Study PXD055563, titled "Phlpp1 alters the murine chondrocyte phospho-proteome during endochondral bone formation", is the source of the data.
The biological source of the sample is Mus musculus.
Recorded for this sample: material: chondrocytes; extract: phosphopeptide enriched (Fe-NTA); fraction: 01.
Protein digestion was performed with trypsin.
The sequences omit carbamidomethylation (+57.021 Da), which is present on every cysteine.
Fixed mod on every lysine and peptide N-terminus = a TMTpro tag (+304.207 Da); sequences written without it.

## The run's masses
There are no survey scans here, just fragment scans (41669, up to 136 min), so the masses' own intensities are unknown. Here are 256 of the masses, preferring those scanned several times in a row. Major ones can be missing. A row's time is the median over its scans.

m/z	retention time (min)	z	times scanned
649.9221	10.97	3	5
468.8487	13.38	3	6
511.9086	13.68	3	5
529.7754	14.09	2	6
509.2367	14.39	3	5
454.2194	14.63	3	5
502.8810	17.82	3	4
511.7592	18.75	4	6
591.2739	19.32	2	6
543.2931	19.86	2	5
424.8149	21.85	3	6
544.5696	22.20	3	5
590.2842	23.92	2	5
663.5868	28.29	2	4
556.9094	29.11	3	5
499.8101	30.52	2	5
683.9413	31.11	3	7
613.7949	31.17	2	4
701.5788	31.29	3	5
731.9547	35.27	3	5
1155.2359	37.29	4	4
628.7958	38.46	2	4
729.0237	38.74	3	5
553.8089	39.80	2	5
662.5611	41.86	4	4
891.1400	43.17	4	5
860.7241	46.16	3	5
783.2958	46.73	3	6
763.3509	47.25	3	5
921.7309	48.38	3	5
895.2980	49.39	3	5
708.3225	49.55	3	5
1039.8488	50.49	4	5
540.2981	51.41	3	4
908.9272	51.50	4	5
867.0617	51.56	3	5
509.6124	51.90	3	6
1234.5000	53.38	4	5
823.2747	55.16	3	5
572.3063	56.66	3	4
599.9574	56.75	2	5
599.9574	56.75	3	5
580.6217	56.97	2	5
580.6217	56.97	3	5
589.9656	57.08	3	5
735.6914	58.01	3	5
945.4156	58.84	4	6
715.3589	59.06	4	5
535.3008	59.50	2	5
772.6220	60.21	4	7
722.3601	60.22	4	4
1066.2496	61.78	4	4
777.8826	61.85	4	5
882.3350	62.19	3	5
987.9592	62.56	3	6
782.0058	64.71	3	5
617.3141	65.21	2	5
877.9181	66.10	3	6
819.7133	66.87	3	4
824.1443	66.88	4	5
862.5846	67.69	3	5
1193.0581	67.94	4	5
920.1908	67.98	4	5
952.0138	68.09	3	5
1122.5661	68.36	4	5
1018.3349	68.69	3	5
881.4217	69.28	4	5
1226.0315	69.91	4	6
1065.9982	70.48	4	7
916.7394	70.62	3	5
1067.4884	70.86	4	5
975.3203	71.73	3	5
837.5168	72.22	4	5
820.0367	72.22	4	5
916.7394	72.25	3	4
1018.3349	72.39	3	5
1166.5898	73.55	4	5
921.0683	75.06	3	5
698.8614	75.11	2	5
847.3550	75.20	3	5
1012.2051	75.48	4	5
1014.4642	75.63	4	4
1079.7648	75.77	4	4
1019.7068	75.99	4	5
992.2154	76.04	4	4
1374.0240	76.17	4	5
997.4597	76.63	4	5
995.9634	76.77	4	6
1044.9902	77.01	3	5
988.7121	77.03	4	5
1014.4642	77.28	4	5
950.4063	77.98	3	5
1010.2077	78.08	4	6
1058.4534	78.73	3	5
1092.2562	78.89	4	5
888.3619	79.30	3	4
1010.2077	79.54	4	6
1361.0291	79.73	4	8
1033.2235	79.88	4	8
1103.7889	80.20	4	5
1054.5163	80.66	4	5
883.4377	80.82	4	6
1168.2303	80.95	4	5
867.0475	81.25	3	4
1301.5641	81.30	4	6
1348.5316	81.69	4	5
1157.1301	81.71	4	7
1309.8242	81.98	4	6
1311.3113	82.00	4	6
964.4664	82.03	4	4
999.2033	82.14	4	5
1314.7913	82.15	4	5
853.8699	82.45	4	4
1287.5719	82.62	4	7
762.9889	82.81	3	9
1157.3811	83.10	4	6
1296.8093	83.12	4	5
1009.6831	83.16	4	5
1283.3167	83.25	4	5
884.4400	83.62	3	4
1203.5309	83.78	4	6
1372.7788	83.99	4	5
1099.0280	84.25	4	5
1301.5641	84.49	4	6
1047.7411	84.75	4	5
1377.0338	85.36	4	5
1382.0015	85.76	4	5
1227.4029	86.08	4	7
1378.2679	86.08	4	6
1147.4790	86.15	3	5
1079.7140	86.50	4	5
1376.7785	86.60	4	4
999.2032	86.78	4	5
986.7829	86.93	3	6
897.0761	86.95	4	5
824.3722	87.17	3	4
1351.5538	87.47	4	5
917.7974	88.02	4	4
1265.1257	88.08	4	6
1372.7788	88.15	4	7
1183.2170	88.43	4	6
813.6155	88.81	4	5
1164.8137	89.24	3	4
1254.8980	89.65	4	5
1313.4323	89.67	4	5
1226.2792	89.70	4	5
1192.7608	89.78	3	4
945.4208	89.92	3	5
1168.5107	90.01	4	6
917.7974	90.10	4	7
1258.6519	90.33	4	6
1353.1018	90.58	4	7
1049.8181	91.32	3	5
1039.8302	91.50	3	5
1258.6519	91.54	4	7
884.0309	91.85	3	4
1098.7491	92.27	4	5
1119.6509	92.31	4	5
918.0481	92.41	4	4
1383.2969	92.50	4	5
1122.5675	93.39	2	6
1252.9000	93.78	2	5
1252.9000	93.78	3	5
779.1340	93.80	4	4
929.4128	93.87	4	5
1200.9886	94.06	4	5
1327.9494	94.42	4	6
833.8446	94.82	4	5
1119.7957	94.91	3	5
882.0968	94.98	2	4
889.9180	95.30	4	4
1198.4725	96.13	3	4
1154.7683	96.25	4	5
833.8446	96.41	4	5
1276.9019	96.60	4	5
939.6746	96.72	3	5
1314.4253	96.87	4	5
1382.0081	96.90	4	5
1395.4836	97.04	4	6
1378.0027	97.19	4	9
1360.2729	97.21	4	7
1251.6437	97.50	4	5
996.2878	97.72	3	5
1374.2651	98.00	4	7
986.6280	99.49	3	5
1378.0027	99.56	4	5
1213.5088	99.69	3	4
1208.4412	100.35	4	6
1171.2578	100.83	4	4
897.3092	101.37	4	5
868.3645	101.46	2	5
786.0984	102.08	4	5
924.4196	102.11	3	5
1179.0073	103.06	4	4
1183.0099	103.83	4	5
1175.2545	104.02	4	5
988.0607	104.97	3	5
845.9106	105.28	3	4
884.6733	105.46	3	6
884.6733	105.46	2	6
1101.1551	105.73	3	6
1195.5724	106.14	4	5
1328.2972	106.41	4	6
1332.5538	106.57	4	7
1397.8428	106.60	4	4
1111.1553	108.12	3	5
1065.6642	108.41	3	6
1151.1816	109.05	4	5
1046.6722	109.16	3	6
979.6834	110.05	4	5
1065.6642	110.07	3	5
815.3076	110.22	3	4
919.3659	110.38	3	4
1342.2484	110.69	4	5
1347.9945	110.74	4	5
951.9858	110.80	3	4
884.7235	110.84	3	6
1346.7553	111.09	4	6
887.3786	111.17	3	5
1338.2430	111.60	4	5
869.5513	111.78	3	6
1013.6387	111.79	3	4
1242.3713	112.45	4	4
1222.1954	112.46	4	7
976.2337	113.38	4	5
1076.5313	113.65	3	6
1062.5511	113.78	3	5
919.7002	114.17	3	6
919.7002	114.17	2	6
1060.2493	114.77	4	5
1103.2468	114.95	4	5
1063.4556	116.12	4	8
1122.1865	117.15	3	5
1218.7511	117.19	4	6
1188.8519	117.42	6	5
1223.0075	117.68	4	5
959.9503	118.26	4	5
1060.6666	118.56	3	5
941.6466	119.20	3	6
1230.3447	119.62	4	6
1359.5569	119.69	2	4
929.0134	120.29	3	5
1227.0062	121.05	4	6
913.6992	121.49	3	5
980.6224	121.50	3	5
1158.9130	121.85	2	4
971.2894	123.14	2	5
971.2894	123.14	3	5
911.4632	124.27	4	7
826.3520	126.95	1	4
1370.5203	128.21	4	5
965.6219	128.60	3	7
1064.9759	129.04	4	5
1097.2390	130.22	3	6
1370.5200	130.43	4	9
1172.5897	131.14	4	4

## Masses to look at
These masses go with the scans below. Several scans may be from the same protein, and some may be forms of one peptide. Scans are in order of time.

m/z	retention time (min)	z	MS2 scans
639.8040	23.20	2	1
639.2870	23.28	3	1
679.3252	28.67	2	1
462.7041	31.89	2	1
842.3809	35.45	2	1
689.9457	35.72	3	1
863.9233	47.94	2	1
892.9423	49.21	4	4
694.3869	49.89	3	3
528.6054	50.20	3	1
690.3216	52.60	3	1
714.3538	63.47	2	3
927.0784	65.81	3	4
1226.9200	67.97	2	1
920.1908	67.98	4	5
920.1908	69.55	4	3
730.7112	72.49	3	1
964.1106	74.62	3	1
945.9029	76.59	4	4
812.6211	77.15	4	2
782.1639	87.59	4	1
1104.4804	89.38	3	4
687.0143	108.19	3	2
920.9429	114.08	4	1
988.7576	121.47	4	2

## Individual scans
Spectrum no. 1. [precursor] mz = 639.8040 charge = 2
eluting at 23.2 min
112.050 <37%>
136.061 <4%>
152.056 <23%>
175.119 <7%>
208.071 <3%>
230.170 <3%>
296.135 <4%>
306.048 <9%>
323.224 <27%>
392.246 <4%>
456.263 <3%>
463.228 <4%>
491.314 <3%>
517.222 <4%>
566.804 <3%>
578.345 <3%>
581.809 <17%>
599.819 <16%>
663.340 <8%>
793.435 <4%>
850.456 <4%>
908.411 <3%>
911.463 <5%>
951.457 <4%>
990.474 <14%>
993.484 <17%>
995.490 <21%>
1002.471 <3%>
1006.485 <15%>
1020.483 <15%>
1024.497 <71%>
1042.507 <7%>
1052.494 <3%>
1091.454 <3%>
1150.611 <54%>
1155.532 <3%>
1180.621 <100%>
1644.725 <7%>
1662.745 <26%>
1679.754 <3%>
Candidate peptides:
  SVSSQGSS[+79.9663]R (weak)
  SVSSQGS[+79.9663]SR (weak)
Same sequence; the site is what is uncertain.
Protein: Unconventional myosin-X (Myo10, F8VQB6)
Ions assigned, taking the likeliest candidate: 175.119 = y1+, 392.246 = b1+, 491.314 = b2+, 578.345 = b3+, 793.435 = b5+, 850.456 = b6+

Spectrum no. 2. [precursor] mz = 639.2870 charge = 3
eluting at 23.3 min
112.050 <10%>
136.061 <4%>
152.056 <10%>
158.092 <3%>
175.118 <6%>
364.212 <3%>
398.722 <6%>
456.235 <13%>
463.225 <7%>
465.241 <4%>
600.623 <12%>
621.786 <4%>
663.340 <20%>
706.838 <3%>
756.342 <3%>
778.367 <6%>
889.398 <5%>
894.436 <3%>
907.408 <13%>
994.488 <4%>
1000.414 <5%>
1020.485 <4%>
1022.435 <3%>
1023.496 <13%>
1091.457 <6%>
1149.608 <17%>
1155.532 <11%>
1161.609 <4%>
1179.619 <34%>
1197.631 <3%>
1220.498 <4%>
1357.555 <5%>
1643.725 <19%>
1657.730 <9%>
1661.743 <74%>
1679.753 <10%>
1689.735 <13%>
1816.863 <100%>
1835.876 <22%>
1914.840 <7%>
Candidate peptides:
  RHES[+79.9663]DEDSLGSSGR (very strong)
Protein: Eukaryotic elongation factor 2 kinase (Eef2k, O08796)
Ions assigned: 158.092 = y1-NH3+, 175.118 = y1+, 364.212 = b3++, 398.722 = b4-H3PO4++, 456.235 = b5-H3PO4++, 463.225 = y5+, 621.786 = b8-H3PO4++, 663.340 = y7+, 706.838 = b10-H3PO4++, 778.367 = y8+, 889.398 = y9-H2O+, 907.408 = y9+, 1022.435 = y10+, 1091.457 = y11-H3PO4+, 1155.532 = b7-H3PO4+, 1220.498 = y12-H3PO4+, 1357.555 = y13-H3PO4+

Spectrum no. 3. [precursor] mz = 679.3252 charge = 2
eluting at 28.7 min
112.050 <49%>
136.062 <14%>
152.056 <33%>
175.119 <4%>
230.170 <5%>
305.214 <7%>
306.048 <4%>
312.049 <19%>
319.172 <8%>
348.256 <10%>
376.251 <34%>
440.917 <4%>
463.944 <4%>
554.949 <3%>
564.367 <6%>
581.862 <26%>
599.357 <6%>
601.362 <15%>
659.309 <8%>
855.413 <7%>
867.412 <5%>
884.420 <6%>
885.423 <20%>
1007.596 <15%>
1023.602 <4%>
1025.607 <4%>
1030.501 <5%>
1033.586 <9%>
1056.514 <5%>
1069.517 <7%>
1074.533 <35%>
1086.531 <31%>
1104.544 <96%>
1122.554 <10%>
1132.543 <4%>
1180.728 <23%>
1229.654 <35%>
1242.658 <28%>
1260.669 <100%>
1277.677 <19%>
Candidate peptides:
  APQPS[+79.9663]SSGSR (very weak)
  APQPSSS[+79.9663]GSR (very weak)
  APQPSS[+79.9663]SGSR (very weak)
Same sequence; the site is what is uncertain.
Protein: Transmembrane protein 238 (Tmem238, A9JSM3)
Ions assigned, taking the likeliest candidate: 175.119 = y1+, 305.214 = cleaved tag, 319.172 = y3+, 348.256 = a1+, 376.251 = b1+, 601.362 = b3+, 659.309 = y7-H3PO4+, 884.420 = y9-H3PO4+

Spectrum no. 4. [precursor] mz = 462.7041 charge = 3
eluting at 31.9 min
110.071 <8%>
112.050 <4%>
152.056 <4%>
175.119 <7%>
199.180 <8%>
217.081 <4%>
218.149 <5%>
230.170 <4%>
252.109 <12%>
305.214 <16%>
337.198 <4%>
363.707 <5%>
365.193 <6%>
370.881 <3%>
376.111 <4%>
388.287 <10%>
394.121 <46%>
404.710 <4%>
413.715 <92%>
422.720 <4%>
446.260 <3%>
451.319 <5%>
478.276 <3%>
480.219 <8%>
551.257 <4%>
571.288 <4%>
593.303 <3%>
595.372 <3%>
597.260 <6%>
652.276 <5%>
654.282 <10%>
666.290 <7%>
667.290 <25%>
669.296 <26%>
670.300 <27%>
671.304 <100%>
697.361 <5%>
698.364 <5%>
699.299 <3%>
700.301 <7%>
Candidate peptides: no reliable match

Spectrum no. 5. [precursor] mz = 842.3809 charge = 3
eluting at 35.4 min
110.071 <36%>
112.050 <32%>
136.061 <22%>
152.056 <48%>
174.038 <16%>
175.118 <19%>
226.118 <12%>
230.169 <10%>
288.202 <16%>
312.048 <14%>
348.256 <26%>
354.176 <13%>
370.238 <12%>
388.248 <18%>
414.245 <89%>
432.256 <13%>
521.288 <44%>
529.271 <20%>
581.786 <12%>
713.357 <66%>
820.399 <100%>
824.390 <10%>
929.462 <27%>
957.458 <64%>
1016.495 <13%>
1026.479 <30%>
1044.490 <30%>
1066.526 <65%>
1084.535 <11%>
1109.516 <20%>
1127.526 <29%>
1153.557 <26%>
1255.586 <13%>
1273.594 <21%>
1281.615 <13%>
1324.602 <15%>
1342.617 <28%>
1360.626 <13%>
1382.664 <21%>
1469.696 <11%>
Candidate peptides:
  SEPSDHSTQSPQQPS[+79.9663]N[+0.9840]GSLR as its M+1 isotope (strong)
Protein: Tight junction protein 1 (Tjp1, P39447)
Ions assigned: 110.071 = imm(H), 175.118 = y1+, 226.118 = int PQ, 288.202 = y2+, 354.176 = int PQQ, 414.245 = y4-H2O+, 432.256 = y4+, 521.288 = b2+, 529.271 = y5-H2O+, 713.357 = y7-H3PO4+, 820.399 = b5+, 929.462 = a6+, 957.458 = b6+, 1016.495 = a7+, 1026.479 = b7-H2O+, 1044.490 = b7+, 1066.526 = y10-H3PO4+, 1127.526 = b8-H2O+, 1153.557 = y11-H3PO4+, 1255.586 = b9-H2O+, 1273.594 = b9+, 1281.615 = y12-H3PO4+, 1342.617 = b10-H2O+, 1360.626 = b10+, 1382.664 = y13-H3PO4+, 1469.696 = y14-H3PO4+

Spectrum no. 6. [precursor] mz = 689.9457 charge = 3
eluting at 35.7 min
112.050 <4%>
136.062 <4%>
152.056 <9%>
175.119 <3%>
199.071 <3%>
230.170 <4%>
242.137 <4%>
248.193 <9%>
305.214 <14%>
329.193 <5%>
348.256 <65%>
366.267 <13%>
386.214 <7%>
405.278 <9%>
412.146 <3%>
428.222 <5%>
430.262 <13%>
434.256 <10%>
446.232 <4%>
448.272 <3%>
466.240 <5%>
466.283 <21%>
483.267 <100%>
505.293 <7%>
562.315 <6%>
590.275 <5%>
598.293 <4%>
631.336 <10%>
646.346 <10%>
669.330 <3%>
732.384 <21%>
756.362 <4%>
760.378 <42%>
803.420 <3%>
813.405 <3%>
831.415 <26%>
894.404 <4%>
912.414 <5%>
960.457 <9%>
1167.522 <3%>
Candidate peptides:
  EAGS[+79.9663]EAESS[+79.9663]SADPGPGR (weak)
  EAGS[+79.9663]EAES[+79.9663]SSADPGPGR (weak)
Same sequence; the site is what is uncertain.
Protein: Ribosomal RNA processing protein 1 homolog A (Rrp1, P56183)
Ions assigned, taking the likeliest candidate: 175.119 = y1+, 242.137 = y5++, 305.214 = cleaved tag, 329.193 = y3+, 386.214 = y4+, 434.256 = b1+, 466.240 = y5-NH3+, 483.267 = y5+, 505.293 = b2+, 562.315 = b3+, 598.293 = y6+, 631.336 = b4-H3PO4+, 669.330 = y7+, 756.362 = y8+, 760.378 = b5-H3PO4+, 831.415 = b6-H3PO4+, 912.414 = y10-H3PO4+, 960.457 = b7-H3PO4+

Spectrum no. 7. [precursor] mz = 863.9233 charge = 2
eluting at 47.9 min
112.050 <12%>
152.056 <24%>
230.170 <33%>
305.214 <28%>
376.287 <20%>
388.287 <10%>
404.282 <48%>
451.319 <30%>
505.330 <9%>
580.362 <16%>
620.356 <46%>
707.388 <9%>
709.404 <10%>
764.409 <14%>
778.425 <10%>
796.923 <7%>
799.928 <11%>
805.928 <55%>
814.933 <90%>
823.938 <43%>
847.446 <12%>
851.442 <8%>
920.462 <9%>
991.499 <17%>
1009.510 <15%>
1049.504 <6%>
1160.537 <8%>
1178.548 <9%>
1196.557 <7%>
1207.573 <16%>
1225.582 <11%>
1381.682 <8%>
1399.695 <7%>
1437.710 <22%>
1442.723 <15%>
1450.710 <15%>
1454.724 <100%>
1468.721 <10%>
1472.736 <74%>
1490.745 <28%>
Candidate peptides:
  VTDSGSS[+79.9663]EEK (very strong)
Protein: Osteopontin (Spp1, P10923)
Ions assigned: 305.214 = cleaved tag, 376.287 = a1+, 404.282 = b1+, 451.319 = y1+, 505.330 = b2+, 580.362 = y2+, 620.356 = b3+, 707.388 = b4+, 709.404 = y3+, 764.409 = b5+, 778.425 = y4-H3PO4+, 814.933 = prec-H3PO4++, 851.442 = b6+, 920.462 = b7-H3PO4+, 1009.510 = y7-H3PO4+, 1049.504 = b8-H3PO4+, 1178.548 = b9-H3PO4+, 1225.582 = y9-H3PO4+

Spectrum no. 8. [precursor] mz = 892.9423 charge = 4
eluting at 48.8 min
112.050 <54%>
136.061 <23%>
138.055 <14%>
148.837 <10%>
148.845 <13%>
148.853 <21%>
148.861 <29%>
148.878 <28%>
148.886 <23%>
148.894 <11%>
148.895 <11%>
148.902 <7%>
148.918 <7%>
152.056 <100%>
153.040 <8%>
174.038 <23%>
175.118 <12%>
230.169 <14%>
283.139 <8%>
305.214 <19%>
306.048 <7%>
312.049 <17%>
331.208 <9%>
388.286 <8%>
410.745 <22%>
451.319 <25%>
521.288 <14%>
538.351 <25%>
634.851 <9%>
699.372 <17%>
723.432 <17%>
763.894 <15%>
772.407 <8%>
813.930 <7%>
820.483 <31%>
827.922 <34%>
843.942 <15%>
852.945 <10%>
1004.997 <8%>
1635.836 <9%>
Candidate peptides:
  TDGKEEEEQPS[+79.9663]TSATQSSPAPGQSK (very weak)
  TDGKEEEEQPSTS[+79.9663]ATQSSPAPGQSK (very weak)
  TDGKEEEEQPSTSATQSS[+79.9663]PAPGQSK (very weak)
  TDGKEEEEQPST[+79.9663]SATQSSPAPGQSK (very weak)
Same sequence; the site is what is uncertain.
Protein: Histone acetyltransferase p300 (Ep300, B2RWS6)
Ions assigned, taking the likeliest candidate: 283.139 = int PGQ, 305.214 = cleaved tag, 410.745 = y5++, 451.319 = y1+, 521.288 = b2+, 538.351 = y2+, 634.851 = b6++, 699.372 = b7++, 723.432 = y4+, 763.894 = b8++, 820.483 = y5+, 827.922 = b9++, 1004.997 = b13-H3PO4++

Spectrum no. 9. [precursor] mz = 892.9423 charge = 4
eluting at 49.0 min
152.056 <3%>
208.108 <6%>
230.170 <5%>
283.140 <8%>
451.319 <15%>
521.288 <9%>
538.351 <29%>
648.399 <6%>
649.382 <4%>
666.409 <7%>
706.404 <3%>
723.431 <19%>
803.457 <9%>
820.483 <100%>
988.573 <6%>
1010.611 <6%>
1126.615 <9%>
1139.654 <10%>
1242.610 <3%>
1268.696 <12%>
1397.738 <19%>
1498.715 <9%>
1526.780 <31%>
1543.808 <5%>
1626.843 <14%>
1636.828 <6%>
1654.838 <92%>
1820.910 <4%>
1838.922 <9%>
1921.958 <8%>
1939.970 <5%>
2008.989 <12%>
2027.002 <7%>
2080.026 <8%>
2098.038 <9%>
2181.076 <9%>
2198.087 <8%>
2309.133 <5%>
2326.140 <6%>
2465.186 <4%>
Candidate peptides:
  TDGKEEEEQPSTSATQSS[+79.9663]PAPGQSK (moderate)
  TDGKEEEEQPSTSATQS[+79.9663]SPAPGQSK (very weak)
  TDGKEEEEQPSTSAT[+79.9663]QSSPAPGQSK (very weak)
Same sequence; the site is what is uncertain.
Protein: Histone acetyltransferase p300 (Ep300, B2RWS6)
Ions assigned, taking the likeliest candidate: 283.140 = int PGQ, 451.319 = y1+, 521.288 = b2+, 538.351 = y2+, 648.399 = y3-H2O+, 649.382 = y3-NH3+, 666.409 = y3+, 706.404 = y4-NH3+, 723.431 = y4+, 803.457 = y5-NH3+, 820.483 = y5+, 988.573 = y7+, 1010.611 = b4+, 1139.654 = b5+, 1242.610 = y9+, 1268.696 = b6+, 1397.738 = b7+, 1526.780 = b8+, 1626.843 = a9+, 1636.828 = b9-H2O+, 1654.838 = b9+, 1820.910 = b11-H2O+, 1838.922 = b11+, 1921.958 = b12-H2O+, 1939.970 = b12+, 2008.989 = b13-H2O+, 2027.002 = b13+, 2080.026 = b14-H2O+, 2098.038 = b14+, 2181.076 = b15-H2O+, 2309.133 = b16-H2O+

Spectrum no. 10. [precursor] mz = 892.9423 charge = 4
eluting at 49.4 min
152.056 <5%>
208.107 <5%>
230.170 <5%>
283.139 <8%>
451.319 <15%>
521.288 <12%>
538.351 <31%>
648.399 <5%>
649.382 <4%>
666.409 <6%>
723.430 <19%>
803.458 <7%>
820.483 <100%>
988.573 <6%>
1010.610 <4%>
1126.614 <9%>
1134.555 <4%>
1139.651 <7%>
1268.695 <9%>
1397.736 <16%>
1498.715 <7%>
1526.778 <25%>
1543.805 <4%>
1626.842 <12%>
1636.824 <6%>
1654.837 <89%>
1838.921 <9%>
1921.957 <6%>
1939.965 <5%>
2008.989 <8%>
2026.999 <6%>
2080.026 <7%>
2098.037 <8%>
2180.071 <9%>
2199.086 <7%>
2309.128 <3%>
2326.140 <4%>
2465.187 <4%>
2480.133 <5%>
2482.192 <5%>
Candidate peptides:
  TDGKEEEEQPSTSATQSS[+79.9663]PAPGQSK (moderate)
  TDGKEEEEQPSTSATQS[+79.9663]SPAPGQSK (very weak)
Same sequence; the site is what is uncertain.
Protein: Histone acetyltransferase p300 (Ep300, B2RWS6)
Ions assigned, taking the likeliest candidate: 283.139 = int PGQ, 451.319 = y1+, 521.288 = b2+, 538.351 = y2+, 648.399 = y3-H2O+, 649.382 = y3-NH3+, 666.409 = y3+, 723.430 = y4+, 803.458 = y5-NH3+, 820.483 = y5+, 988.573 = y7+, 1010.610 = b4+, 1139.651 = b5+, 1268.695 = b6+, 1397.736 = b7+, 1526.778 = b8+, 1626.842 = a9+, 1636.824 = b9-H2O+, 1654.837 = b9+, 1838.921 = b11+, 1921.957 = b12-H2O+, 1939.965 = b12+, 2008.989 = b13-H2O+, 2026.999 = b13+, 2080.026 = b14-H2O+, 2098.037 = b14+, 2199.086 = b15+, 2309.128 = b16-H2O+

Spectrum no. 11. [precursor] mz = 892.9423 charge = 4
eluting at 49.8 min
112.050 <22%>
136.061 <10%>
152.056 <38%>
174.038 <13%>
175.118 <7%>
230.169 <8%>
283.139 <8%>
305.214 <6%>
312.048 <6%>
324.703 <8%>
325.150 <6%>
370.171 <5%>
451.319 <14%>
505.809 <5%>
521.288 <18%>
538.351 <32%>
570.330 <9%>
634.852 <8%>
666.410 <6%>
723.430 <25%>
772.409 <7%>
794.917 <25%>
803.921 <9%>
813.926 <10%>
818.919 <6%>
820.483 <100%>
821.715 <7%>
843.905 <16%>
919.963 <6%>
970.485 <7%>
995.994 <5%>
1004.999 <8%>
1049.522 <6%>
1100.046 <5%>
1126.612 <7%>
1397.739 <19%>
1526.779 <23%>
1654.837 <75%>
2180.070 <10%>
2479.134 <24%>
Candidate peptides:
  TDGKEEEEQPSTSATQSS[+79.9663]PAPGQSK (moderate)
  TDGKEEEEQPSTSATQS[+79.9663]SPAPGQSK (very weak)
Same sequence; the site is what is uncertain.
Protein: Histone acetyltransferase p300 (Ep300, B2RWS6)
Ions assigned, taking the likeliest candidate: 283.139 = int PGQ, 305.214 = cleaved tag, 324.703 = y3-H2O++, 370.171 = int PGQS, 451.319 = y1+, 505.809 = b4++, 521.288 = b2+, 538.351 = y2+, 570.330 = b5++, 634.852 = b6++, 666.410 = y3+, 723.430 = y4+, 818.919 = b9-H2O++, 820.483 = y5+, 919.963 = b11++, 970.485 = b12++, 1004.999 = b13-H2O++, 1049.522 = b14++, 1100.046 = b15++, 1397.739 = b7+, 1526.779 = b8+, 1654.837 = b9+

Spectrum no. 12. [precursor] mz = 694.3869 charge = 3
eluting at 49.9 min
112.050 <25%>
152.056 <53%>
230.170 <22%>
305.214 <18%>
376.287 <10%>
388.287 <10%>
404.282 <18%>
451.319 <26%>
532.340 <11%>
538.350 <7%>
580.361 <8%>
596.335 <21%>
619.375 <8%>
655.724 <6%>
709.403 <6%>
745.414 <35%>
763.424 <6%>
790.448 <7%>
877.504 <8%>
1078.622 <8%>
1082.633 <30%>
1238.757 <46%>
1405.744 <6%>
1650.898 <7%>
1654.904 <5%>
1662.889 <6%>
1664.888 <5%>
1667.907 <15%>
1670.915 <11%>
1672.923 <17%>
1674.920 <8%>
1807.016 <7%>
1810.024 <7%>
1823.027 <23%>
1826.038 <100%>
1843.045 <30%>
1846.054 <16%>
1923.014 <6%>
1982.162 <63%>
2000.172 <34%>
Candidate peptides:
  VQSGS[+79.9663]PKEEK (very strong)
Protein: Cytoplasmic dynein 2 intermediate chain 1 (Dync2i1, Q8C761)
Ions assigned: 305.214 = cleaved tag, 376.287 = a1+, 404.282 = b1+, 451.319 = y1+, 532.340 = b2+, 580.361 = y2+, 619.375 = b3+, 709.403 = y3+, 745.414 = b5-H3PO4+, 790.448 = y9-H3PO4++, 1238.757 = y5+, 1405.744 = y6+

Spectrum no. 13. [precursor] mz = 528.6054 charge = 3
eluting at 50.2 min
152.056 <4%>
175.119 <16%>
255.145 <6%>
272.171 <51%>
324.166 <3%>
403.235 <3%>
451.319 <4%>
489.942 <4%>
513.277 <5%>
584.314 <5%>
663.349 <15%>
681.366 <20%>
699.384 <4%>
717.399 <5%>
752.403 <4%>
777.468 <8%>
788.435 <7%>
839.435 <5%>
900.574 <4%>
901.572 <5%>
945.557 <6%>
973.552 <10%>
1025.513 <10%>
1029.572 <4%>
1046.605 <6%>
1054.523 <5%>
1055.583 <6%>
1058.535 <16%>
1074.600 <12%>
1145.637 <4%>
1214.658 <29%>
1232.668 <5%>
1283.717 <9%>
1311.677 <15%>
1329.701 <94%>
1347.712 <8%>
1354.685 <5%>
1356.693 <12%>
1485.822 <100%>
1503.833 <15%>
Candidate peptides:
  RWSAPATAS[+79.9663]PR (very strong)
Protein: Transmembrane protein 238 (Tmem238, A9JSM3)
Ions assigned: 175.119 = y1+, 255.145 = y2-NH3+, 272.171 = y2+, 403.235 = b4++, 513.277 = y5-H3PO4+, 584.314 = y6-H3PO4+, 681.366 = y7-H3PO4+, 717.399 = b3-NH3+, 752.403 = y8-H3PO4+, 788.435 = b4-NH3+, 839.435 = y9-H3PO4+, 945.557 = a6+, 973.552 = b6+, 1025.513 = y10-H3PO4+, 1046.605 = a7+, 1074.600 = b7+, 1145.637 = b8+, 1214.658 = b9-H3PO4+

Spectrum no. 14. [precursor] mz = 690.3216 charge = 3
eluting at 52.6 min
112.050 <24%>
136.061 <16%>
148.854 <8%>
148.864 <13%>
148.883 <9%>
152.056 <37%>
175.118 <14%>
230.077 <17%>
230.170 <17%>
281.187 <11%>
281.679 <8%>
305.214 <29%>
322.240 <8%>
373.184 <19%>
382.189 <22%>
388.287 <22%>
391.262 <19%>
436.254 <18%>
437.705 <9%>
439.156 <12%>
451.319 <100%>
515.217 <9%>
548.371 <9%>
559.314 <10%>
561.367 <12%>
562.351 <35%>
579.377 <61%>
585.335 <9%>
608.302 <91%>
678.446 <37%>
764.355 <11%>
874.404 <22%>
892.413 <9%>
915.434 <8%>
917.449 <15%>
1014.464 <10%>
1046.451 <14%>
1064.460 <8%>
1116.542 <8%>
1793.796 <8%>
Candidate peptides:
  MGDSS[+79.9663]QGDNN[+0.9840]VQK (weak)
  MGDSS[+79.9663]QGDN[+0.9840]NVQK (very weak)
Protein: Ubiquitin-protein ligase E3A (Ube3a, O08759)
Ions assigned, taking the likeliest candidate: 230.077 = int DN, 281.679 = y2-NH3++, 305.214 = cleaved tag, 436.254 = b1+, 451.319 = y1+, 561.367 = y2-H2O+, 562.351 = y2-NH3+, 579.377 = y2+, 608.302 = b3+, 678.446 = y3+, 764.355 = b5-H3PO4+, 892.413 = b6-H3PO4+, 1064.460 = b8-H3PO4+

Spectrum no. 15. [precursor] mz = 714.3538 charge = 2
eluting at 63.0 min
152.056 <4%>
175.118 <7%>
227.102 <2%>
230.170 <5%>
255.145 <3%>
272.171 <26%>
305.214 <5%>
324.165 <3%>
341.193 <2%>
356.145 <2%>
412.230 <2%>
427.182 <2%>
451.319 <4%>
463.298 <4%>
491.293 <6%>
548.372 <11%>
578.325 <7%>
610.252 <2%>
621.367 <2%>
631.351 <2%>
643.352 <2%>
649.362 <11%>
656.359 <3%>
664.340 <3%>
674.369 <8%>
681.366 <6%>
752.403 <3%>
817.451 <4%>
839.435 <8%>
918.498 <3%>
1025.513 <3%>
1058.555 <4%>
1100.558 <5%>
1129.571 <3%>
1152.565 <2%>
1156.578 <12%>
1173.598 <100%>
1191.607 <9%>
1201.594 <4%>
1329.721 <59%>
Relative to scan 13, the neutral mass is about 156.10 Da lighter. Recurring here: scan 13's y1+ and y2+. Shifted by that mass: that scan's b6+ to 817.451 (b5+ here), b7+ to 918.498 (b6+ here).
Candidate peptides:
  WSAPATAS[+79.9663]PR (very strong)
Protein: Transmembrane protein 238 (Tmem238, A9JSM3)
Ions assigned: 175.118 = y1+, 255.145 = y2-NH3+, 272.171 = y2+, 305.214 = cleaved tag, 341.193 = y3-H3PO4+, 412.230 = y4-H3PO4+, 463.298 = a1+, 491.293 = b1+, 578.325 = b2+, 621.367 = a3+, 631.351 = b3-H2O+, 649.362 = b3+, 681.366 = y7-H3PO4+, 752.403 = y8-H3PO4+, 817.451 = b5+, 839.435 = y9-H3PO4+, 918.498 = b6+, 1058.555 = b8-H3PO4+

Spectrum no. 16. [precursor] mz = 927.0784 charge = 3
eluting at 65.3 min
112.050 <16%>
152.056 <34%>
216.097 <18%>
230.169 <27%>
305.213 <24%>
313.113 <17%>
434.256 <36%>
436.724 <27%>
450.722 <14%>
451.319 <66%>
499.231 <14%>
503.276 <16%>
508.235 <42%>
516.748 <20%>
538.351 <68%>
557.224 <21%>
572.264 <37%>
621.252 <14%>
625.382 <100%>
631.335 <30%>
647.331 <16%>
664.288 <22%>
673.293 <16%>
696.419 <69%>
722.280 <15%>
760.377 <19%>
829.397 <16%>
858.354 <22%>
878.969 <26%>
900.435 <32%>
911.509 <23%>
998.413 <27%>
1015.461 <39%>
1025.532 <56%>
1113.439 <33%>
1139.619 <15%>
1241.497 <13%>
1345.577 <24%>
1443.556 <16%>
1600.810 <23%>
Candidate peptides:
  ES[+79.9663]QES[+79.9663]ADQSDVIDSQASSK (very strong)
Protein: Osteopontin (Spp1, P10923)
Ions assigned: 216.097 = int QS, 305.213 = cleaved tag, 434.256 = b1+, 451.319 = y1+, 503.276 = b2-H3PO4+, 538.351 = y2+, 625.382 = y3+, 631.335 = b3-H3PO4+, 696.419 = y4+, 760.377 = b4-H3PO4+, 858.354 = b4+, 911.509 = y6+, 998.413 = b6-H3PO4+, 1113.439 = b7-H3PO4+, 1139.619 = y8+, 1241.497 = b8-H3PO4+, 1443.556 = b10-H3PO4+

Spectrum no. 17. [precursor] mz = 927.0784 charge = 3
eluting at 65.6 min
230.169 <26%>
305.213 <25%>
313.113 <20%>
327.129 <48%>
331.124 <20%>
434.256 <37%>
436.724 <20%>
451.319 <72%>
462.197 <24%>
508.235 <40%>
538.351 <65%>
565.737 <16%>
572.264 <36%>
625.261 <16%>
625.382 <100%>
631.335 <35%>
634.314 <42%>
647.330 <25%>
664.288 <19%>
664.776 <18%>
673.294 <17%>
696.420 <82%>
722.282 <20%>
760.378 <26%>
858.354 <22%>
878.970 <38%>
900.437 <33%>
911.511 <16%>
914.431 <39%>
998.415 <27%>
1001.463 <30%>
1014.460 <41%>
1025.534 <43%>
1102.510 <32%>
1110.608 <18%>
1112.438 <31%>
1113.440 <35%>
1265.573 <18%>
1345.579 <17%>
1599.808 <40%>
The same precursor as scan 16 and at about the same time. Recurring here: that scan's b1+, b4+, y1+, y2+, y3+, y4+ and y6+.
Candidate peptides:
  ES[+79.9663]QES[+79.9663]ADQSDVIDSQASSK (strong)
Protein: Osteopontin (Spp1, P10923)
Ions assigned: 305.213 = cleaved tag, 313.113 = int DQS-H2O, 331.124 = int DQS, 434.256 = b1+, 451.319 = y1+, 538.351 = y2+, 625.382 = y3+, 631.335 = b3-H3PO4+, 696.420 = y4+, 760.378 = b4-H3PO4+, 858.354 = b4+, 911.511 = y6+, 998.415 = b6-H3PO4+, 1113.440 = b7-H3PO4+

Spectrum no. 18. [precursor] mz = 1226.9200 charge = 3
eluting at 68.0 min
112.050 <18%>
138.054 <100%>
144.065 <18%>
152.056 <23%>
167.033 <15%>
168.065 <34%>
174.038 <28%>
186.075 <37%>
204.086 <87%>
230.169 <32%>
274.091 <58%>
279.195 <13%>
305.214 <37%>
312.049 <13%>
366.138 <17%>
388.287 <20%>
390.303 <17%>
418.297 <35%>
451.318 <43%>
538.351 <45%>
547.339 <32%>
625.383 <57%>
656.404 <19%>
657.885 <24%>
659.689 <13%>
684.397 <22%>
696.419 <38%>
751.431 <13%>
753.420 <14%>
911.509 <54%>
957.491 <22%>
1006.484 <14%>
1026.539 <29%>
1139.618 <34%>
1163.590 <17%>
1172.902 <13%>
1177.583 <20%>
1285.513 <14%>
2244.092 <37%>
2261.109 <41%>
Candidate peptides:
  LEHS[+79.9663]KESQES[+79.9663]ADQSDVIDSQASSK as its M+1 isotope (weak)
  LEHS[+79.9663]KES[+79.9663]QESADQSDVIDSQASSK as its M+1 isotope (weak)
Same sequence; the site is what is uncertain.
Protein: Osteopontin (Spp1, P10923)
Ions assigned, taking the likeliest candidate: 305.214 = cleaved tag, 390.303 = a1+, 418.297 = b1+, 451.318 = y1+, 538.351 = y2+, 547.339 = b2+, 625.383 = y3+, 656.404 = a3+, 657.885 = b6-H3PO4++, 684.397 = b3+, 696.419 = y4+, 753.420 = b4-H3PO4+, 911.509 = y6+, 1006.484 = b12-H3PO4++, 1026.539 = y7+, 1139.618 = y8+

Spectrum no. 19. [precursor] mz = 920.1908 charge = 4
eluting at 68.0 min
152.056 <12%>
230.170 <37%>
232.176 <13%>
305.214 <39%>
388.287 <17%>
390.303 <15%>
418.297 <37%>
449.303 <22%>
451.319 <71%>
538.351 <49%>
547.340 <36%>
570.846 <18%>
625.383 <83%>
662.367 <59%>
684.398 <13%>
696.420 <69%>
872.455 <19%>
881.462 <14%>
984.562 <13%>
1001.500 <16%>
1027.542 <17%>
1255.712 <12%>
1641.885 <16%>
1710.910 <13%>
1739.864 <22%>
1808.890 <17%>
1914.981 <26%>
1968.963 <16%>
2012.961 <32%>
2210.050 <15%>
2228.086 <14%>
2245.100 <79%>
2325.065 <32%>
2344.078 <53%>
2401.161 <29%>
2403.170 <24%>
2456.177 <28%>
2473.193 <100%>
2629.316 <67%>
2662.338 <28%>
Candidate peptides:
  LEHSKESQES[+79.9663]ADQSDVIDS[+79.9663]QASSK (very weak)
  LEHSKES[+79.9663]QESADQSDVIDS[+79.9663]QASSK (very weak)
  LEHSKESQESADQS[+79.9663]DVIDS[+79.9663]QASSK (very weak)
  LEHS[+79.9663]KESQESADQSDVIDS[+79.9663]QASSK (very weak)
Same sequence; the site is what is uncertain.
Protein: Osteopontin (Spp1, P10923), if the peptide is right
Ions assigned, taking the likeliest candidate: 305.214 = cleaved tag, 390.303 = a1+, 418.297 = b1+, 451.319 = y1+, 538.351 = y2+, 547.340 = b2+, 625.383 = y3+, 684.398 = b3+, 696.420 = y4+

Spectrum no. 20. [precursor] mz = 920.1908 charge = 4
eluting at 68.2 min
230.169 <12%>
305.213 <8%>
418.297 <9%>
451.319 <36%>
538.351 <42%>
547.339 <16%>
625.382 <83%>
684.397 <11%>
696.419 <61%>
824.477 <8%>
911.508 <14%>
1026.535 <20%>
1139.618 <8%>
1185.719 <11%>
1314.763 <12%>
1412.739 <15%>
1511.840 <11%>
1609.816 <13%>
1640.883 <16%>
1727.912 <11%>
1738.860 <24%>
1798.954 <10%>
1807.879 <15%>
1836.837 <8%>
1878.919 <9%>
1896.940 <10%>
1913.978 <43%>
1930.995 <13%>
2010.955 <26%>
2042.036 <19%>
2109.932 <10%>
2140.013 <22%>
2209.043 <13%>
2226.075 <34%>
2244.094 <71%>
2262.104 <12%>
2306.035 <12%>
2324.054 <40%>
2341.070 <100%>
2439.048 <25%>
Compared with scan 16, this peptide measures about 898.52 Da heavier. Recurring here: that scan's y1+, y2+, y3+, y4+, y6+ and y8+.
Candidate peptides:
  LEHS[+79.9663]KES[+79.9663]QESADQSDVIDSQASSK (strong)
Protein: Osteopontin (Spp1, P10923)
Ions assigned: 305.213 = cleaved tag, 418.297 = b1+, 451.319 = y1+, 538.351 = y2+, 547.339 = b2+, 625.382 = y3+, 684.397 = b3+, 696.419 = y4+, 824.477 = y5+, 911.508 = y6+, 1026.535 = y7+, 1139.618 = y8+, 1185.719 = b5-H3PO4+, 1314.763 = b6-H3PO4+, 1412.739 = b6+, 1609.816 = b8-H3PO4+, 1738.860 = b9-H3PO4+, 1836.837 = b9+, 1896.940 = b11-H3PO4+, 2109.932 = b12+, 2140.013 = b13-H3PO4+

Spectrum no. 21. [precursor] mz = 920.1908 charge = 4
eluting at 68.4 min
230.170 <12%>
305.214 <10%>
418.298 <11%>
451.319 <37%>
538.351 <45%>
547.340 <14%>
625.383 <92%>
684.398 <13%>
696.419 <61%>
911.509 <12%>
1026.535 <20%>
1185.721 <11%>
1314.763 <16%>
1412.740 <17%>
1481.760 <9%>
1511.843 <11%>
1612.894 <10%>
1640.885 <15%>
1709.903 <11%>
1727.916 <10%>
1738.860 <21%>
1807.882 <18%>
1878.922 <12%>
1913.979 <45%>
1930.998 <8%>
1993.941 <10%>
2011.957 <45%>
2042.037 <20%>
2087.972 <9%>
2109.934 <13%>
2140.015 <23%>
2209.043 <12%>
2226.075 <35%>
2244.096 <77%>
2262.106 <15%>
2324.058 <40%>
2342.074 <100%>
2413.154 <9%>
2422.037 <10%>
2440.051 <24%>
The same precursor as scan 20 and at about the same time. The peaks in common include that scan's b6+, b12+, y1+, y2+, y3+, y4+, y6+ and y7+.
Candidate peptides:
  LEHS[+79.9663]KES[+79.9663]QESADQSDVIDSQASSK (strong)
  LEHS[+79.9663]KESQES[+79.9663]ADQSDVIDSQASSK (very weak)
Same sequence; the site is what is uncertain.
Protein: Osteopontin (Spp1, P10923)
Ions assigned, taking the likeliest candidate: 305.214 = cleaved tag, 418.298 = b1+, 451.319 = y1+, 538.351 = y2+, 547.340 = b2+, 625.383 = y3+, 684.398 = b3+, 696.419 = y4+, 911.509 = y6+, 1026.535 = y7+, 1185.721 = b5-H3PO4+, 1314.763 = b6-H3PO4+, 1412.740 = b6+, 1481.760 = b7-H3PO4+, 1738.860 = b9-H3PO4+, 2011.957 = b12-H3PO4+, 2109.934 = b12+, 2140.015 = b13-H3PO4+, 2342.074 = b15-H3PO4+, 2422.037 = b15-H2O+, 2440.051 = b15+

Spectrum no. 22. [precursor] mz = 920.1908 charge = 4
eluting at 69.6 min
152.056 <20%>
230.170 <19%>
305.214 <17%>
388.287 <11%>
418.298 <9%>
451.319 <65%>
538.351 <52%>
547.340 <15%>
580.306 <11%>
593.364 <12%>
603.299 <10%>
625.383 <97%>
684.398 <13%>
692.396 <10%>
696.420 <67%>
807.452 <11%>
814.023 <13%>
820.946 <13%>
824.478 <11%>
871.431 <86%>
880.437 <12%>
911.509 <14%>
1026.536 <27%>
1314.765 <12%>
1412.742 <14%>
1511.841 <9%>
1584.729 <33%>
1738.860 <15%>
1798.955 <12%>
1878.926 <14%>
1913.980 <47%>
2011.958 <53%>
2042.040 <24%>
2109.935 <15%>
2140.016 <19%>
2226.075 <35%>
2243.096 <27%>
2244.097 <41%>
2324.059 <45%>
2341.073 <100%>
The same precursor as scan 20. Recurring here: scan 20's b12+, y1+, y2+, y3+, y4+, y5+, y6+ and y7+.
Candidate peptides:
  LEHS[+79.9663]KES[+79.9663]QESADQSDVIDSQASSK (moderate)
  LEHS[+79.9663]KESQES[+79.9663]ADQSDVIDSQASSK (very weak)
Same sequence; the site is what is uncertain.
Protein: Osteopontin (Spp1, P10923)
Ions assigned, taking the likeliest candidate: 305.214 = cleaved tag, 418.298 = b1+, 451.319 = y1+, 538.351 = y2+, 547.340 = b2+, 593.364 = b5-H3PO4++, 625.383 = y3+, 684.398 = b3+, 696.420 = y4+, 807.452 = y5-NH3+, 814.023 = b15+++, 824.478 = y5+, 911.509 = y6+, 1026.536 = y7+, 1314.765 = b6-H3PO4+, 1412.742 = b6+, 1738.860 = b9-H3PO4+, 2011.958 = b12-H3PO4+, 2109.935 = b12+, 2140.016 = b13-H3PO4+

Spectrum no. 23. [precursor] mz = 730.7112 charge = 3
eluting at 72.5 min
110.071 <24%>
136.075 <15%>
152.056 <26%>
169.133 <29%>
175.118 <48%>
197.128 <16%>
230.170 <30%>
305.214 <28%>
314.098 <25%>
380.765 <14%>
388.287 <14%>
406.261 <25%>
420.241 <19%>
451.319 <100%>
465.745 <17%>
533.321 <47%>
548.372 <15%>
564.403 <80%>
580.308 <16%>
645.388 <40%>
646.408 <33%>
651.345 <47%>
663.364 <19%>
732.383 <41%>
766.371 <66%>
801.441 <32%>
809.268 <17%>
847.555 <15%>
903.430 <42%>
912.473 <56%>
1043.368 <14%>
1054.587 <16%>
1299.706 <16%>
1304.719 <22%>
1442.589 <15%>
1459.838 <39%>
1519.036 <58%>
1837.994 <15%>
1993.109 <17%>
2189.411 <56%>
Candidate peptides:
  TQES[+79.9663]PTAEDSPVLK (strong)
Protein: Synapse defective 1, Rho GTPase, homolog 2 (C. elegans) (Syde2, E9PUP1)
Ions assigned: 305.214 = cleaved tag, 380.765 = y4++, 406.261 = b1+, 451.319 = y1+, 564.403 = y2+, 663.364 = b3+, 732.383 = b4-H3PO4+, 847.555 = y5+

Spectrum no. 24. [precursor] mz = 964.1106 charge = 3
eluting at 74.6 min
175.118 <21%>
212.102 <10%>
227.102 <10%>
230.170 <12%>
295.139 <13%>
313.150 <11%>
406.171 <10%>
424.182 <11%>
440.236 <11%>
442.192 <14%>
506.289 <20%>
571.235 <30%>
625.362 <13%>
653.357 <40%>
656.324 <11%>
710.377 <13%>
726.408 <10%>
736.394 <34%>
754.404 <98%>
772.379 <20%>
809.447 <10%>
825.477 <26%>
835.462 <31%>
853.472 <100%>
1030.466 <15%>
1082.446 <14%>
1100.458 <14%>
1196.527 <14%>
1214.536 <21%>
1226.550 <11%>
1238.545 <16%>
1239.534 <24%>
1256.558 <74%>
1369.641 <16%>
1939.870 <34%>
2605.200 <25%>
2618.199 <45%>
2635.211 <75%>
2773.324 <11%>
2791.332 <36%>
Candidate peptides:
  GSGFTVPGGTEELPEEEGGGGSS[+79.9663]GRR (weak)
  GSGFTVPGGTEELPEEEGGGGS[+79.9663]SGRR (weak)
Same sequence; the site is what is uncertain.
Protein: Mediator of RNA polymerase II transcription subunit 12 (Med12, A2AGH6)
Ions assigned, taking the likeliest candidate: 175.118 = y1+, 212.102 = int PGG, 227.102 = int PE, 313.150 = int PGGT, 442.192 = int PGGTE, 506.289 = b3+, 571.235 = int PGGTEE, 625.362 = a4+, 653.357 = b4+, 726.408 = a5+, 736.394 = b5-H2O+, 754.404 = b5+, 772.379 = y9-H3PO4+, 825.477 = a6+, 835.462 = b6-H2O+, 853.472 = b6+, 1030.466 = y11-H3PO4+, 1256.558 = y13-H3PO4+, 1369.641 = y14-H3PO4+, 1939.870 = y20-H3PO4+

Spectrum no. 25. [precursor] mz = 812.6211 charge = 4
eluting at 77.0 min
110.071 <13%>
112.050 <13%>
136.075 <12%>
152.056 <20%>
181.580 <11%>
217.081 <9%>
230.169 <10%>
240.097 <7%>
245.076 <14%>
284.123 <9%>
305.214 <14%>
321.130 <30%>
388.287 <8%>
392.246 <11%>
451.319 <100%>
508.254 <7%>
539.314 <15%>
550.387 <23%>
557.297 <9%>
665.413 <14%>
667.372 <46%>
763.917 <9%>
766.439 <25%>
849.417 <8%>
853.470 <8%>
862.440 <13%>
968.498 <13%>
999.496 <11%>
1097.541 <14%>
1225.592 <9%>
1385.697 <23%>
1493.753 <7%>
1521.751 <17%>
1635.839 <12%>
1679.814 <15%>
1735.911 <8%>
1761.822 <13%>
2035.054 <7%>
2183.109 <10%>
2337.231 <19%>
Candidate peptides:
  SFQVSDEQYPDATDEDLTS[+79.9663]HM[+15.9949]K (very weak)
  SFQVSDEQYPDAT[+79.9663]DEDLTSHM[+15.9949]K (very weak)
  SFQVSDEQYPDATDEDLT[+79.9663]SHM[+15.9949]K (very weak)
Same sequence; the site is what is uncertain.
Protein: Osteopontin (Spp1, P10923)
Ions assigned, taking the likeliest candidate: 110.071 = imm(H), 136.075 = imm(Y), 217.081 = int TD, 245.076 = int DE, 284.123 = int PDA, 305.214 = cleaved tag, 392.246 = b1+, 451.319 = y1+, 539.314 = b2+, 667.372 = b3+, 766.439 = b4+, 853.470 = b5+, 968.498 = b6+, 1097.541 = b7+, 1225.592 = b8+, 1761.822 = y13-H3PO4+

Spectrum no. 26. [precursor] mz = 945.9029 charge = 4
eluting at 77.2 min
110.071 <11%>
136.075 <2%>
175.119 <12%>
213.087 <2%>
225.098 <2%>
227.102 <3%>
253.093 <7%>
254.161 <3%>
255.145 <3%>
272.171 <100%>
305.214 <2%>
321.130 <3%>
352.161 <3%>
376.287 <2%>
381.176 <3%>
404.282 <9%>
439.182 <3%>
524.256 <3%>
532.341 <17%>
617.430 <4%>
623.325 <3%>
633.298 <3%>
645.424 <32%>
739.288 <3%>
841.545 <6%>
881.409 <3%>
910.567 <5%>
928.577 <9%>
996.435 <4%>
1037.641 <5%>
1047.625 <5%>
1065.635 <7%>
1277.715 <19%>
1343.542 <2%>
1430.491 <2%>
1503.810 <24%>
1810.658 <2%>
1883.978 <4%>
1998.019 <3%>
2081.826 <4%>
Candidate peptides:
  VQIPVSHPDPEPVS[+79.9663]DNEDDS[+79.9663]YDEEVHDPR (strong)
  VQIPVSHPDPEPVS[+79.9663]DNEDDSY[+79.9663]DEEVHDPR (very weak)
Same sequence; the site is what is uncertain.
Protein: Tight junction protein 1 (Tjp1, P39447)
Ions assigned, taking the likeliest candidate: 110.071 = imm(H), 136.075 = imm(Y), 175.119 = y1+, 213.087 = int PD, 225.098 = int SH, 227.102 = int PE, 253.093 = int HD, 254.161 = y2-H2O+, 255.145 = y2-NH3+, 272.171 = y2+, 305.214 = cleaved tag, 352.161 = int VHD, 376.287 = a1+, 404.282 = b1+, 439.182 = int PDPE, 524.256 = y4+, 532.341 = b2+, 617.430 = a3+, 623.325 = y5+, 633.298 = int PVSHPD, 645.424 = b3+, 841.545 = b5+, 881.409 = y7+, 910.567 = b6-H2O+, 928.577 = b6+, 996.435 = y8+, 1037.641 = a7+, 1047.625 = b7-H2O+, 1065.635 = b7+, 1277.715 = b9+, 1343.542 = y11-H3PO4+, 1503.810 = b11+, 1883.978 = b15-H3PO4+, 1998.019 = b16-H3PO4+

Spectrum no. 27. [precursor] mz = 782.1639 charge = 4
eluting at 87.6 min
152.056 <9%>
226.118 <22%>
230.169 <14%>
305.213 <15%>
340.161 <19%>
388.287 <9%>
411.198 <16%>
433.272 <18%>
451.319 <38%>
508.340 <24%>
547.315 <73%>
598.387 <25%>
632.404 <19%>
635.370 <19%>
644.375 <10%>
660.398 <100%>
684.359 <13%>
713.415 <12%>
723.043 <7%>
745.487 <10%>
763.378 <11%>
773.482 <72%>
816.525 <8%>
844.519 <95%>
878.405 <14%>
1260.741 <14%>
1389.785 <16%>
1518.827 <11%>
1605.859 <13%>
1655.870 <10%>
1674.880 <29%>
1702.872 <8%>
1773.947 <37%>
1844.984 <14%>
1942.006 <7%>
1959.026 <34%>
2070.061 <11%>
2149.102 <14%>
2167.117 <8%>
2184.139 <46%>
Candidate peptides:
  QNLLAPQNAVS[+79.9663]SEEKDDFK (moderate)
  QNLLAPQNAVSS[+79.9663]EEKDDFK (very weak)
Same sequence; the site is what is uncertain.
Protein: Osteopontin (Spp1, P10923)
Ions assigned, taking the likeliest candidate: 226.118 = int PQ, 305.213 = cleaved tag, 340.161 = int PQN, 411.198 = int APQN, 433.272 = b1+, 451.319 = y1+, 547.315 = b2+, 598.387 = y2+, 632.404 = a3+, 660.398 = b3+, 713.415 = y3+, 745.487 = a4+, 773.482 = b4+, 816.525 = a5+, 844.519 = b5+, 1260.741 = y5+, 1389.785 = y6+, 1518.827 = y7+, 1605.859 = y8+, 1674.880 = y9-H3PO4+, 1773.947 = y10-H3PO4+, 1844.984 = y11-H3PO4+, 1959.026 = y12-H3PO4+, 2184.139 = y14-H3PO4+

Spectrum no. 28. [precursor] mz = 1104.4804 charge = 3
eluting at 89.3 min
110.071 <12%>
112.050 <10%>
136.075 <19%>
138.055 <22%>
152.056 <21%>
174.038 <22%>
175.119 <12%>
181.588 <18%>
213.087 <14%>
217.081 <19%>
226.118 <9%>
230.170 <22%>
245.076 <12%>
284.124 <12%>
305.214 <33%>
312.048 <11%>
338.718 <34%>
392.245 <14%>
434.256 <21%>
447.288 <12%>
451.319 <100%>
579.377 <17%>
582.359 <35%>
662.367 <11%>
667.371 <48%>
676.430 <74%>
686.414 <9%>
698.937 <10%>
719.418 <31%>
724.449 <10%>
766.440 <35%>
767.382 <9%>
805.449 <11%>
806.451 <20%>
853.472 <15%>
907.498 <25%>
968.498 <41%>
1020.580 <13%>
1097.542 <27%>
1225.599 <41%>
Candidate peptides:
  SFQVSDEQY[+79.9663]PDAT[+79.9663]DEDLTSHMK (very strong)
Protein: Osteopontin (Spp1, P10923)
Ions assigned: 110.071 = imm(H), 136.075 = imm(Y), 213.087 = int PD, 217.081 = int DE-CO, 245.076 = int DE, 284.124 = int PDA, 305.214 = cleaved tag, 392.245 = b1+, 451.319 = y1+, 582.359 = y2+, 667.371 = b3+, 719.418 = y3+, 766.440 = b4+, 767.382 = y11-H3PO4++, 806.451 = y4+, 853.472 = b5+, 907.498 = y5+, 968.498 = b6+, 1020.580 = y6+, 1097.542 = b7+, 1225.599 = b8+

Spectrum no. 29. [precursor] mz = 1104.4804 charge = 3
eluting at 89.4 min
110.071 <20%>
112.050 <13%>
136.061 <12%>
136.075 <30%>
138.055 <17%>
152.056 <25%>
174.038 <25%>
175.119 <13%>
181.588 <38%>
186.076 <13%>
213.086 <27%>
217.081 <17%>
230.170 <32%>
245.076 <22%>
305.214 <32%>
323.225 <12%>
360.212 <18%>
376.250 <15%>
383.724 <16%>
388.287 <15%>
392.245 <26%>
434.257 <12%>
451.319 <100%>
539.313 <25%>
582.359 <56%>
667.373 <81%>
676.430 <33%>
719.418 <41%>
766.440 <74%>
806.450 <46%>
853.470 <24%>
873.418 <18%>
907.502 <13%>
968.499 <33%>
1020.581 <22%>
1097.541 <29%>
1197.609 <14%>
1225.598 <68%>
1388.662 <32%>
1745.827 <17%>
Same precursor as scan 28 and at about the same time. The peaks in common include that scan's b7+, b8+, y1+, y2+, y3+, y4+, y5+ and y6+.
Candidate peptides:
  SFQVSDEQY[+79.9663]PDAT[+79.9663]DEDLTSHMK (very strong)
Protein: Osteopontin (Spp1, P10923)
Ions assigned: 110.071 = imm(H), 136.075 = imm(Y), 213.086 = int PD, 217.081 = int DE-CO, 245.076 = int DE, 305.214 = cleaved tag, 360.212 = y3++, 392.245 = b1+, 451.319 = y1+, 539.313 = b2+, 582.359 = y2+, 667.373 = b3+, 719.418 = y3+, 766.440 = b4+, 806.450 = y4+, 853.470 = b5+, 873.418 = y13-H3PO4++, 907.502 = y5+, 968.499 = b6+, 1020.581 = y6+, 1097.541 = b7+, 1197.609 = a8+, 1225.598 = b8+, 1745.827 = y13-H3PO4+

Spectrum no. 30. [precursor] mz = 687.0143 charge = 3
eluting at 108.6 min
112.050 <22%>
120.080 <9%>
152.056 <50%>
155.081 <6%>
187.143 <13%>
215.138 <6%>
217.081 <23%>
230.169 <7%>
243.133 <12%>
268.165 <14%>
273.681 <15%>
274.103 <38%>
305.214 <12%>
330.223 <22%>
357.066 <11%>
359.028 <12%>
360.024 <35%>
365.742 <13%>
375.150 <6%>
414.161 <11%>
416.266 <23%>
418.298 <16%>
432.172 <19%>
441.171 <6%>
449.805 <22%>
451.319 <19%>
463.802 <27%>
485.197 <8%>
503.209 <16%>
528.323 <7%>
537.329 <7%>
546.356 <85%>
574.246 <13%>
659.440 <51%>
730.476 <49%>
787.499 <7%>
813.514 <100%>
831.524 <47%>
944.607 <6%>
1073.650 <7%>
Candidate peptides:
  LQLATLEAGSVAAGTGS[+79.9663]E (very strong)
Protein: Transmembrane protein 238 (Tmem238, A9JSM3)
Ions assigned: 187.143 = int TL-CO, 215.138 = int TL, 217.081 = y2-H3PO4+, 243.133 = int LE, 274.103 = y3-H3PO4+, 305.214 = cleaved tag, 375.150 = y4-H3PO4+, 418.298 = b1+, 432.172 = y5-H3PO4+, 503.209 = y6-H3PO4+, 546.356 = b2+, 574.246 = y7-H3PO4+, 659.440 = b3+, 730.476 = b4+, 813.514 = b5-H2O+, 831.524 = b5+, 944.607 = b6+, 1073.650 = b7+

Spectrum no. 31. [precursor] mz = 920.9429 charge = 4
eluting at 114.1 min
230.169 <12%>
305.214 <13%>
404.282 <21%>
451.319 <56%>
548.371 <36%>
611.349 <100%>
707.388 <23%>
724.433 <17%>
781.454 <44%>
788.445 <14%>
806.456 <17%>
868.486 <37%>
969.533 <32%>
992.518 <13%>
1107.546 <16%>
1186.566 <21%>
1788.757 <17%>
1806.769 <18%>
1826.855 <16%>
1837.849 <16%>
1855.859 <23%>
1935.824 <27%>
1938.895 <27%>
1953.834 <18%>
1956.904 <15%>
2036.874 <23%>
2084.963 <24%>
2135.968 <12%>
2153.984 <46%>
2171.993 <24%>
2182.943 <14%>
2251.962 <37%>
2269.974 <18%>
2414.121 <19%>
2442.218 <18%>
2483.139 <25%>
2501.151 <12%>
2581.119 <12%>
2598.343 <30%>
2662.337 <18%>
Candidate peptides:
  VSESVADDSS[+79.9663]SRDSFTQSLESLTSGLCK (very weak)
  VSESVADDSSS[+79.9663]RDSFTQSLESLTSGLCK (very weak)
  VSESVADDS[+79.9663]SSRDSFTQSLESLTSGLCK (very weak)
  VSESVADDSSSRDS[+79.9663]FTQSLESLTSGLCK (very weak)
Same sequence; the site is what is uncertain.
Protein: Lysine-specific demethylase 3B (Kdm3b, Q6ZPY7)
Ions assigned, taking the likeliest candidate: 305.214 = cleaved tag, 404.282 = b1+, 451.319 = y1+, 611.349 = y2+, 707.388 = b4+, 724.433 = y3+, 781.454 = y4+, 788.445 = b5-H2O+, 806.456 = b5+, 868.486 = y5+, 969.533 = y6+, 992.518 = b7+, 1107.546 = b8+, 1788.757 = b14-H2O+, 1806.769 = b14+, 1855.859 = b15-H3PO4+, 1935.824 = b15-H2O+, 1953.834 = b15+, 1956.904 = b16-H3PO4+, 2036.874 = b16-H2O+, 2084.963 = b17-H3PO4+, 2171.993 = b18-H3PO4+, 2182.943 = b17+, 2251.962 = b18-H2O+, 2269.974 = b18+, 2414.121 = b20-H3PO4+, 2501.151 = b21-H3PO4+, 2581.119 = b21-H2O+

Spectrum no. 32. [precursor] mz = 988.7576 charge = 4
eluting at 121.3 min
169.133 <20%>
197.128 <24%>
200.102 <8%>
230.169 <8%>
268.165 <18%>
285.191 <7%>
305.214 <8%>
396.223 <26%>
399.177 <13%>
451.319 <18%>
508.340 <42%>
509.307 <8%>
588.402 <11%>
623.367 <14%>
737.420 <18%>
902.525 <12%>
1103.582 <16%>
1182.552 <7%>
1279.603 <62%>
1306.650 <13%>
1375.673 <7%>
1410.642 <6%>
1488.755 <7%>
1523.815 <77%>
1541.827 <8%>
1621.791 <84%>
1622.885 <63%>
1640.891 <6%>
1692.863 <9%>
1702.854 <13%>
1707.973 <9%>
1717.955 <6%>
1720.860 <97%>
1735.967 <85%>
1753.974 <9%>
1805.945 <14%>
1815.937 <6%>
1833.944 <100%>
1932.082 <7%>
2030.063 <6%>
Candidate peptides:
  SGES[+79.9663]KESLDVIPVAQLLSMPSDQDNN[+0.9840]GK (strong)
Protein: Osteopontin (Spp1, P10923)
Ions assigned: 169.133 = int PV-CO, 197.128 = int PV, 200.102 = int AQ, 268.165 = int PVA, 305.214 = cleaved tag, 396.223 = int PVAQ, 451.319 = y1+, 508.340 = y2+, 509.307 = int PVAQL, 623.367 = y3+, 1182.552 = y8+, 1279.603 = y9+, 1306.650 = b6+, 1375.673 = b7-H2O+, 1410.642 = y10+, 1488.755 = b8-H2O+, 1523.815 = b9-H3PO4+, 1621.791 = b9+, 1622.885 = b10-H3PO4+, 1692.863 = a10+, 1702.854 = b10-H2O+, 1720.860 = b10+, 1735.967 = b11-H3PO4+, 1805.945 = a11+, 1815.937 = b11-H2O+, 1833.944 = b11+, 1932.082 = b13-H3PO4+, 2030.063 = b13+

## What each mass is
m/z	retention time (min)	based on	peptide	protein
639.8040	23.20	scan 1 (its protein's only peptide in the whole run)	SVSSQGSS[+79.9663]R (site uncertain)	Myo10 (rests on one peptide)
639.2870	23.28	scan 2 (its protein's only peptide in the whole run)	RHES[+79.9663]DEDSLGSSGR	Eef2k (rests on one peptide)
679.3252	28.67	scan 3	APQPS[+79.9663]SSGSR (site uncertain)	Tmem238
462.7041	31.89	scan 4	unknown	-
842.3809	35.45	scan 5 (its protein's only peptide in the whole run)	SEPSDHSTQSPQQPS[+79.9663]N[+0.9840]GSLR as its M+1 isotope	Tjp1 (rests on one peptide)
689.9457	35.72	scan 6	EAGS[+79.9663]EAESS[+79.9663]SADPGPGR (site uncertain)	Rrp1
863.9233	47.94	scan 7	VTDSGSS[+79.9663]EEK	Spp1
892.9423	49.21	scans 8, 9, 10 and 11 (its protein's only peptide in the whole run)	TDGKEEEEQPSTSATQSS[+79.9663]PAPGQSK (site uncertain)	Ep300 (rests on one peptide)
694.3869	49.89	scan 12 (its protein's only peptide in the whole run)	VQSGS[+79.9663]PKEEK	Dync2i1 (rests on one peptide)
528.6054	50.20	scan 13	RWSAPATAS[+79.9663]PR	Tmem238
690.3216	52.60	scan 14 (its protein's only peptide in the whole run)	MGDSS[+79.9663]QGDNN[+0.9840]VQK (uncertain)	Ube3a (rests on one peptide)
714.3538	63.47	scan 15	WSAPATAS[+79.9663]PR	Tmem238
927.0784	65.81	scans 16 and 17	ES[+79.9663]QES[+79.9663]ADQSDVIDSQASSK	Spp1
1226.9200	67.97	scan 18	LEHS[+79.9663]KESQES[+79.9663]ADQSDVIDSQASSK as its M+1 isotope (site uncertain)	Spp1
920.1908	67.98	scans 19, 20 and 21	LEHS[+79.9663]KES[+79.9663]QESADQSDVIDSQASSK	Spp1
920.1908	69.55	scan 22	LEHS[+79.9663]KES[+79.9663]QESADQSDVIDSQASSK (site uncertain)	Spp1
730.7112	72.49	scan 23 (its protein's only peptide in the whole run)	TQES[+79.9663]PTAEDSPVLK	Syde2 (rests on one peptide)
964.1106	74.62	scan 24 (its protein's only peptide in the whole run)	GSGFTVPGGTEELPEEEGGGGSS[+79.9663]GRR (site uncertain)	Med12 (rests on one peptide)
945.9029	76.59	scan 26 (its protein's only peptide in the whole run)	VQIPVSHPDPEPVS[+79.9663]DNEDDS[+79.9663]YDEEVHDPR (site uncertain)	Tjp1 (rests on one peptide)
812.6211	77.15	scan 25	SFQVSDEQYPDATDEDLTS[+79.9663]HM[+15.9949]K (site uncertain)	Spp1
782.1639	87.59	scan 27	QNLLAPQNAVS[+79.9663]SEEKDDFK (site uncertain)	Spp1
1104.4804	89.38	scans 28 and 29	SFQVSDEQY[+79.9663]PDAT[+79.9663]DEDLTSHMK	Spp1
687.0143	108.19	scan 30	LQLATLEAGSVAAGTGS[+79.9663]E	Tmem238
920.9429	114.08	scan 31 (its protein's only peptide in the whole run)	VSESVADDSS[+79.9663]SRDSFTQSLESLTSGLCK (site uncertain)	Kdm3b (rests on one peptide)
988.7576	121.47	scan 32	SGES[+79.9663]KESLDVIPVAQLLSMPSDQDNN[+0.9840]GK	Spp1

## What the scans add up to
- Scans 3, 13, 15 and 30: 4 peptides of Transmembrane protein 238 (Tmem238, A9JSM3). These scans cover residues 122-132, 146-155 and 159-176 of its 176 residues.
- Scans 5 and 26: 2 peptides of Tight junction protein 1 (Tjp1, P39447). These scans cover residues 112-140 and 320-339 of its 1745 residues.
- Scans 7, 16, 17, 18, 20, 21, 22, 25, 27, 28, 29 and 32: 6 peptides of Osteopontin (Spp1, P10923). These scans cover residues 21-30, 51-69, 158-207 and 225-248 of its 294 residues. Scan 19 may belong here too.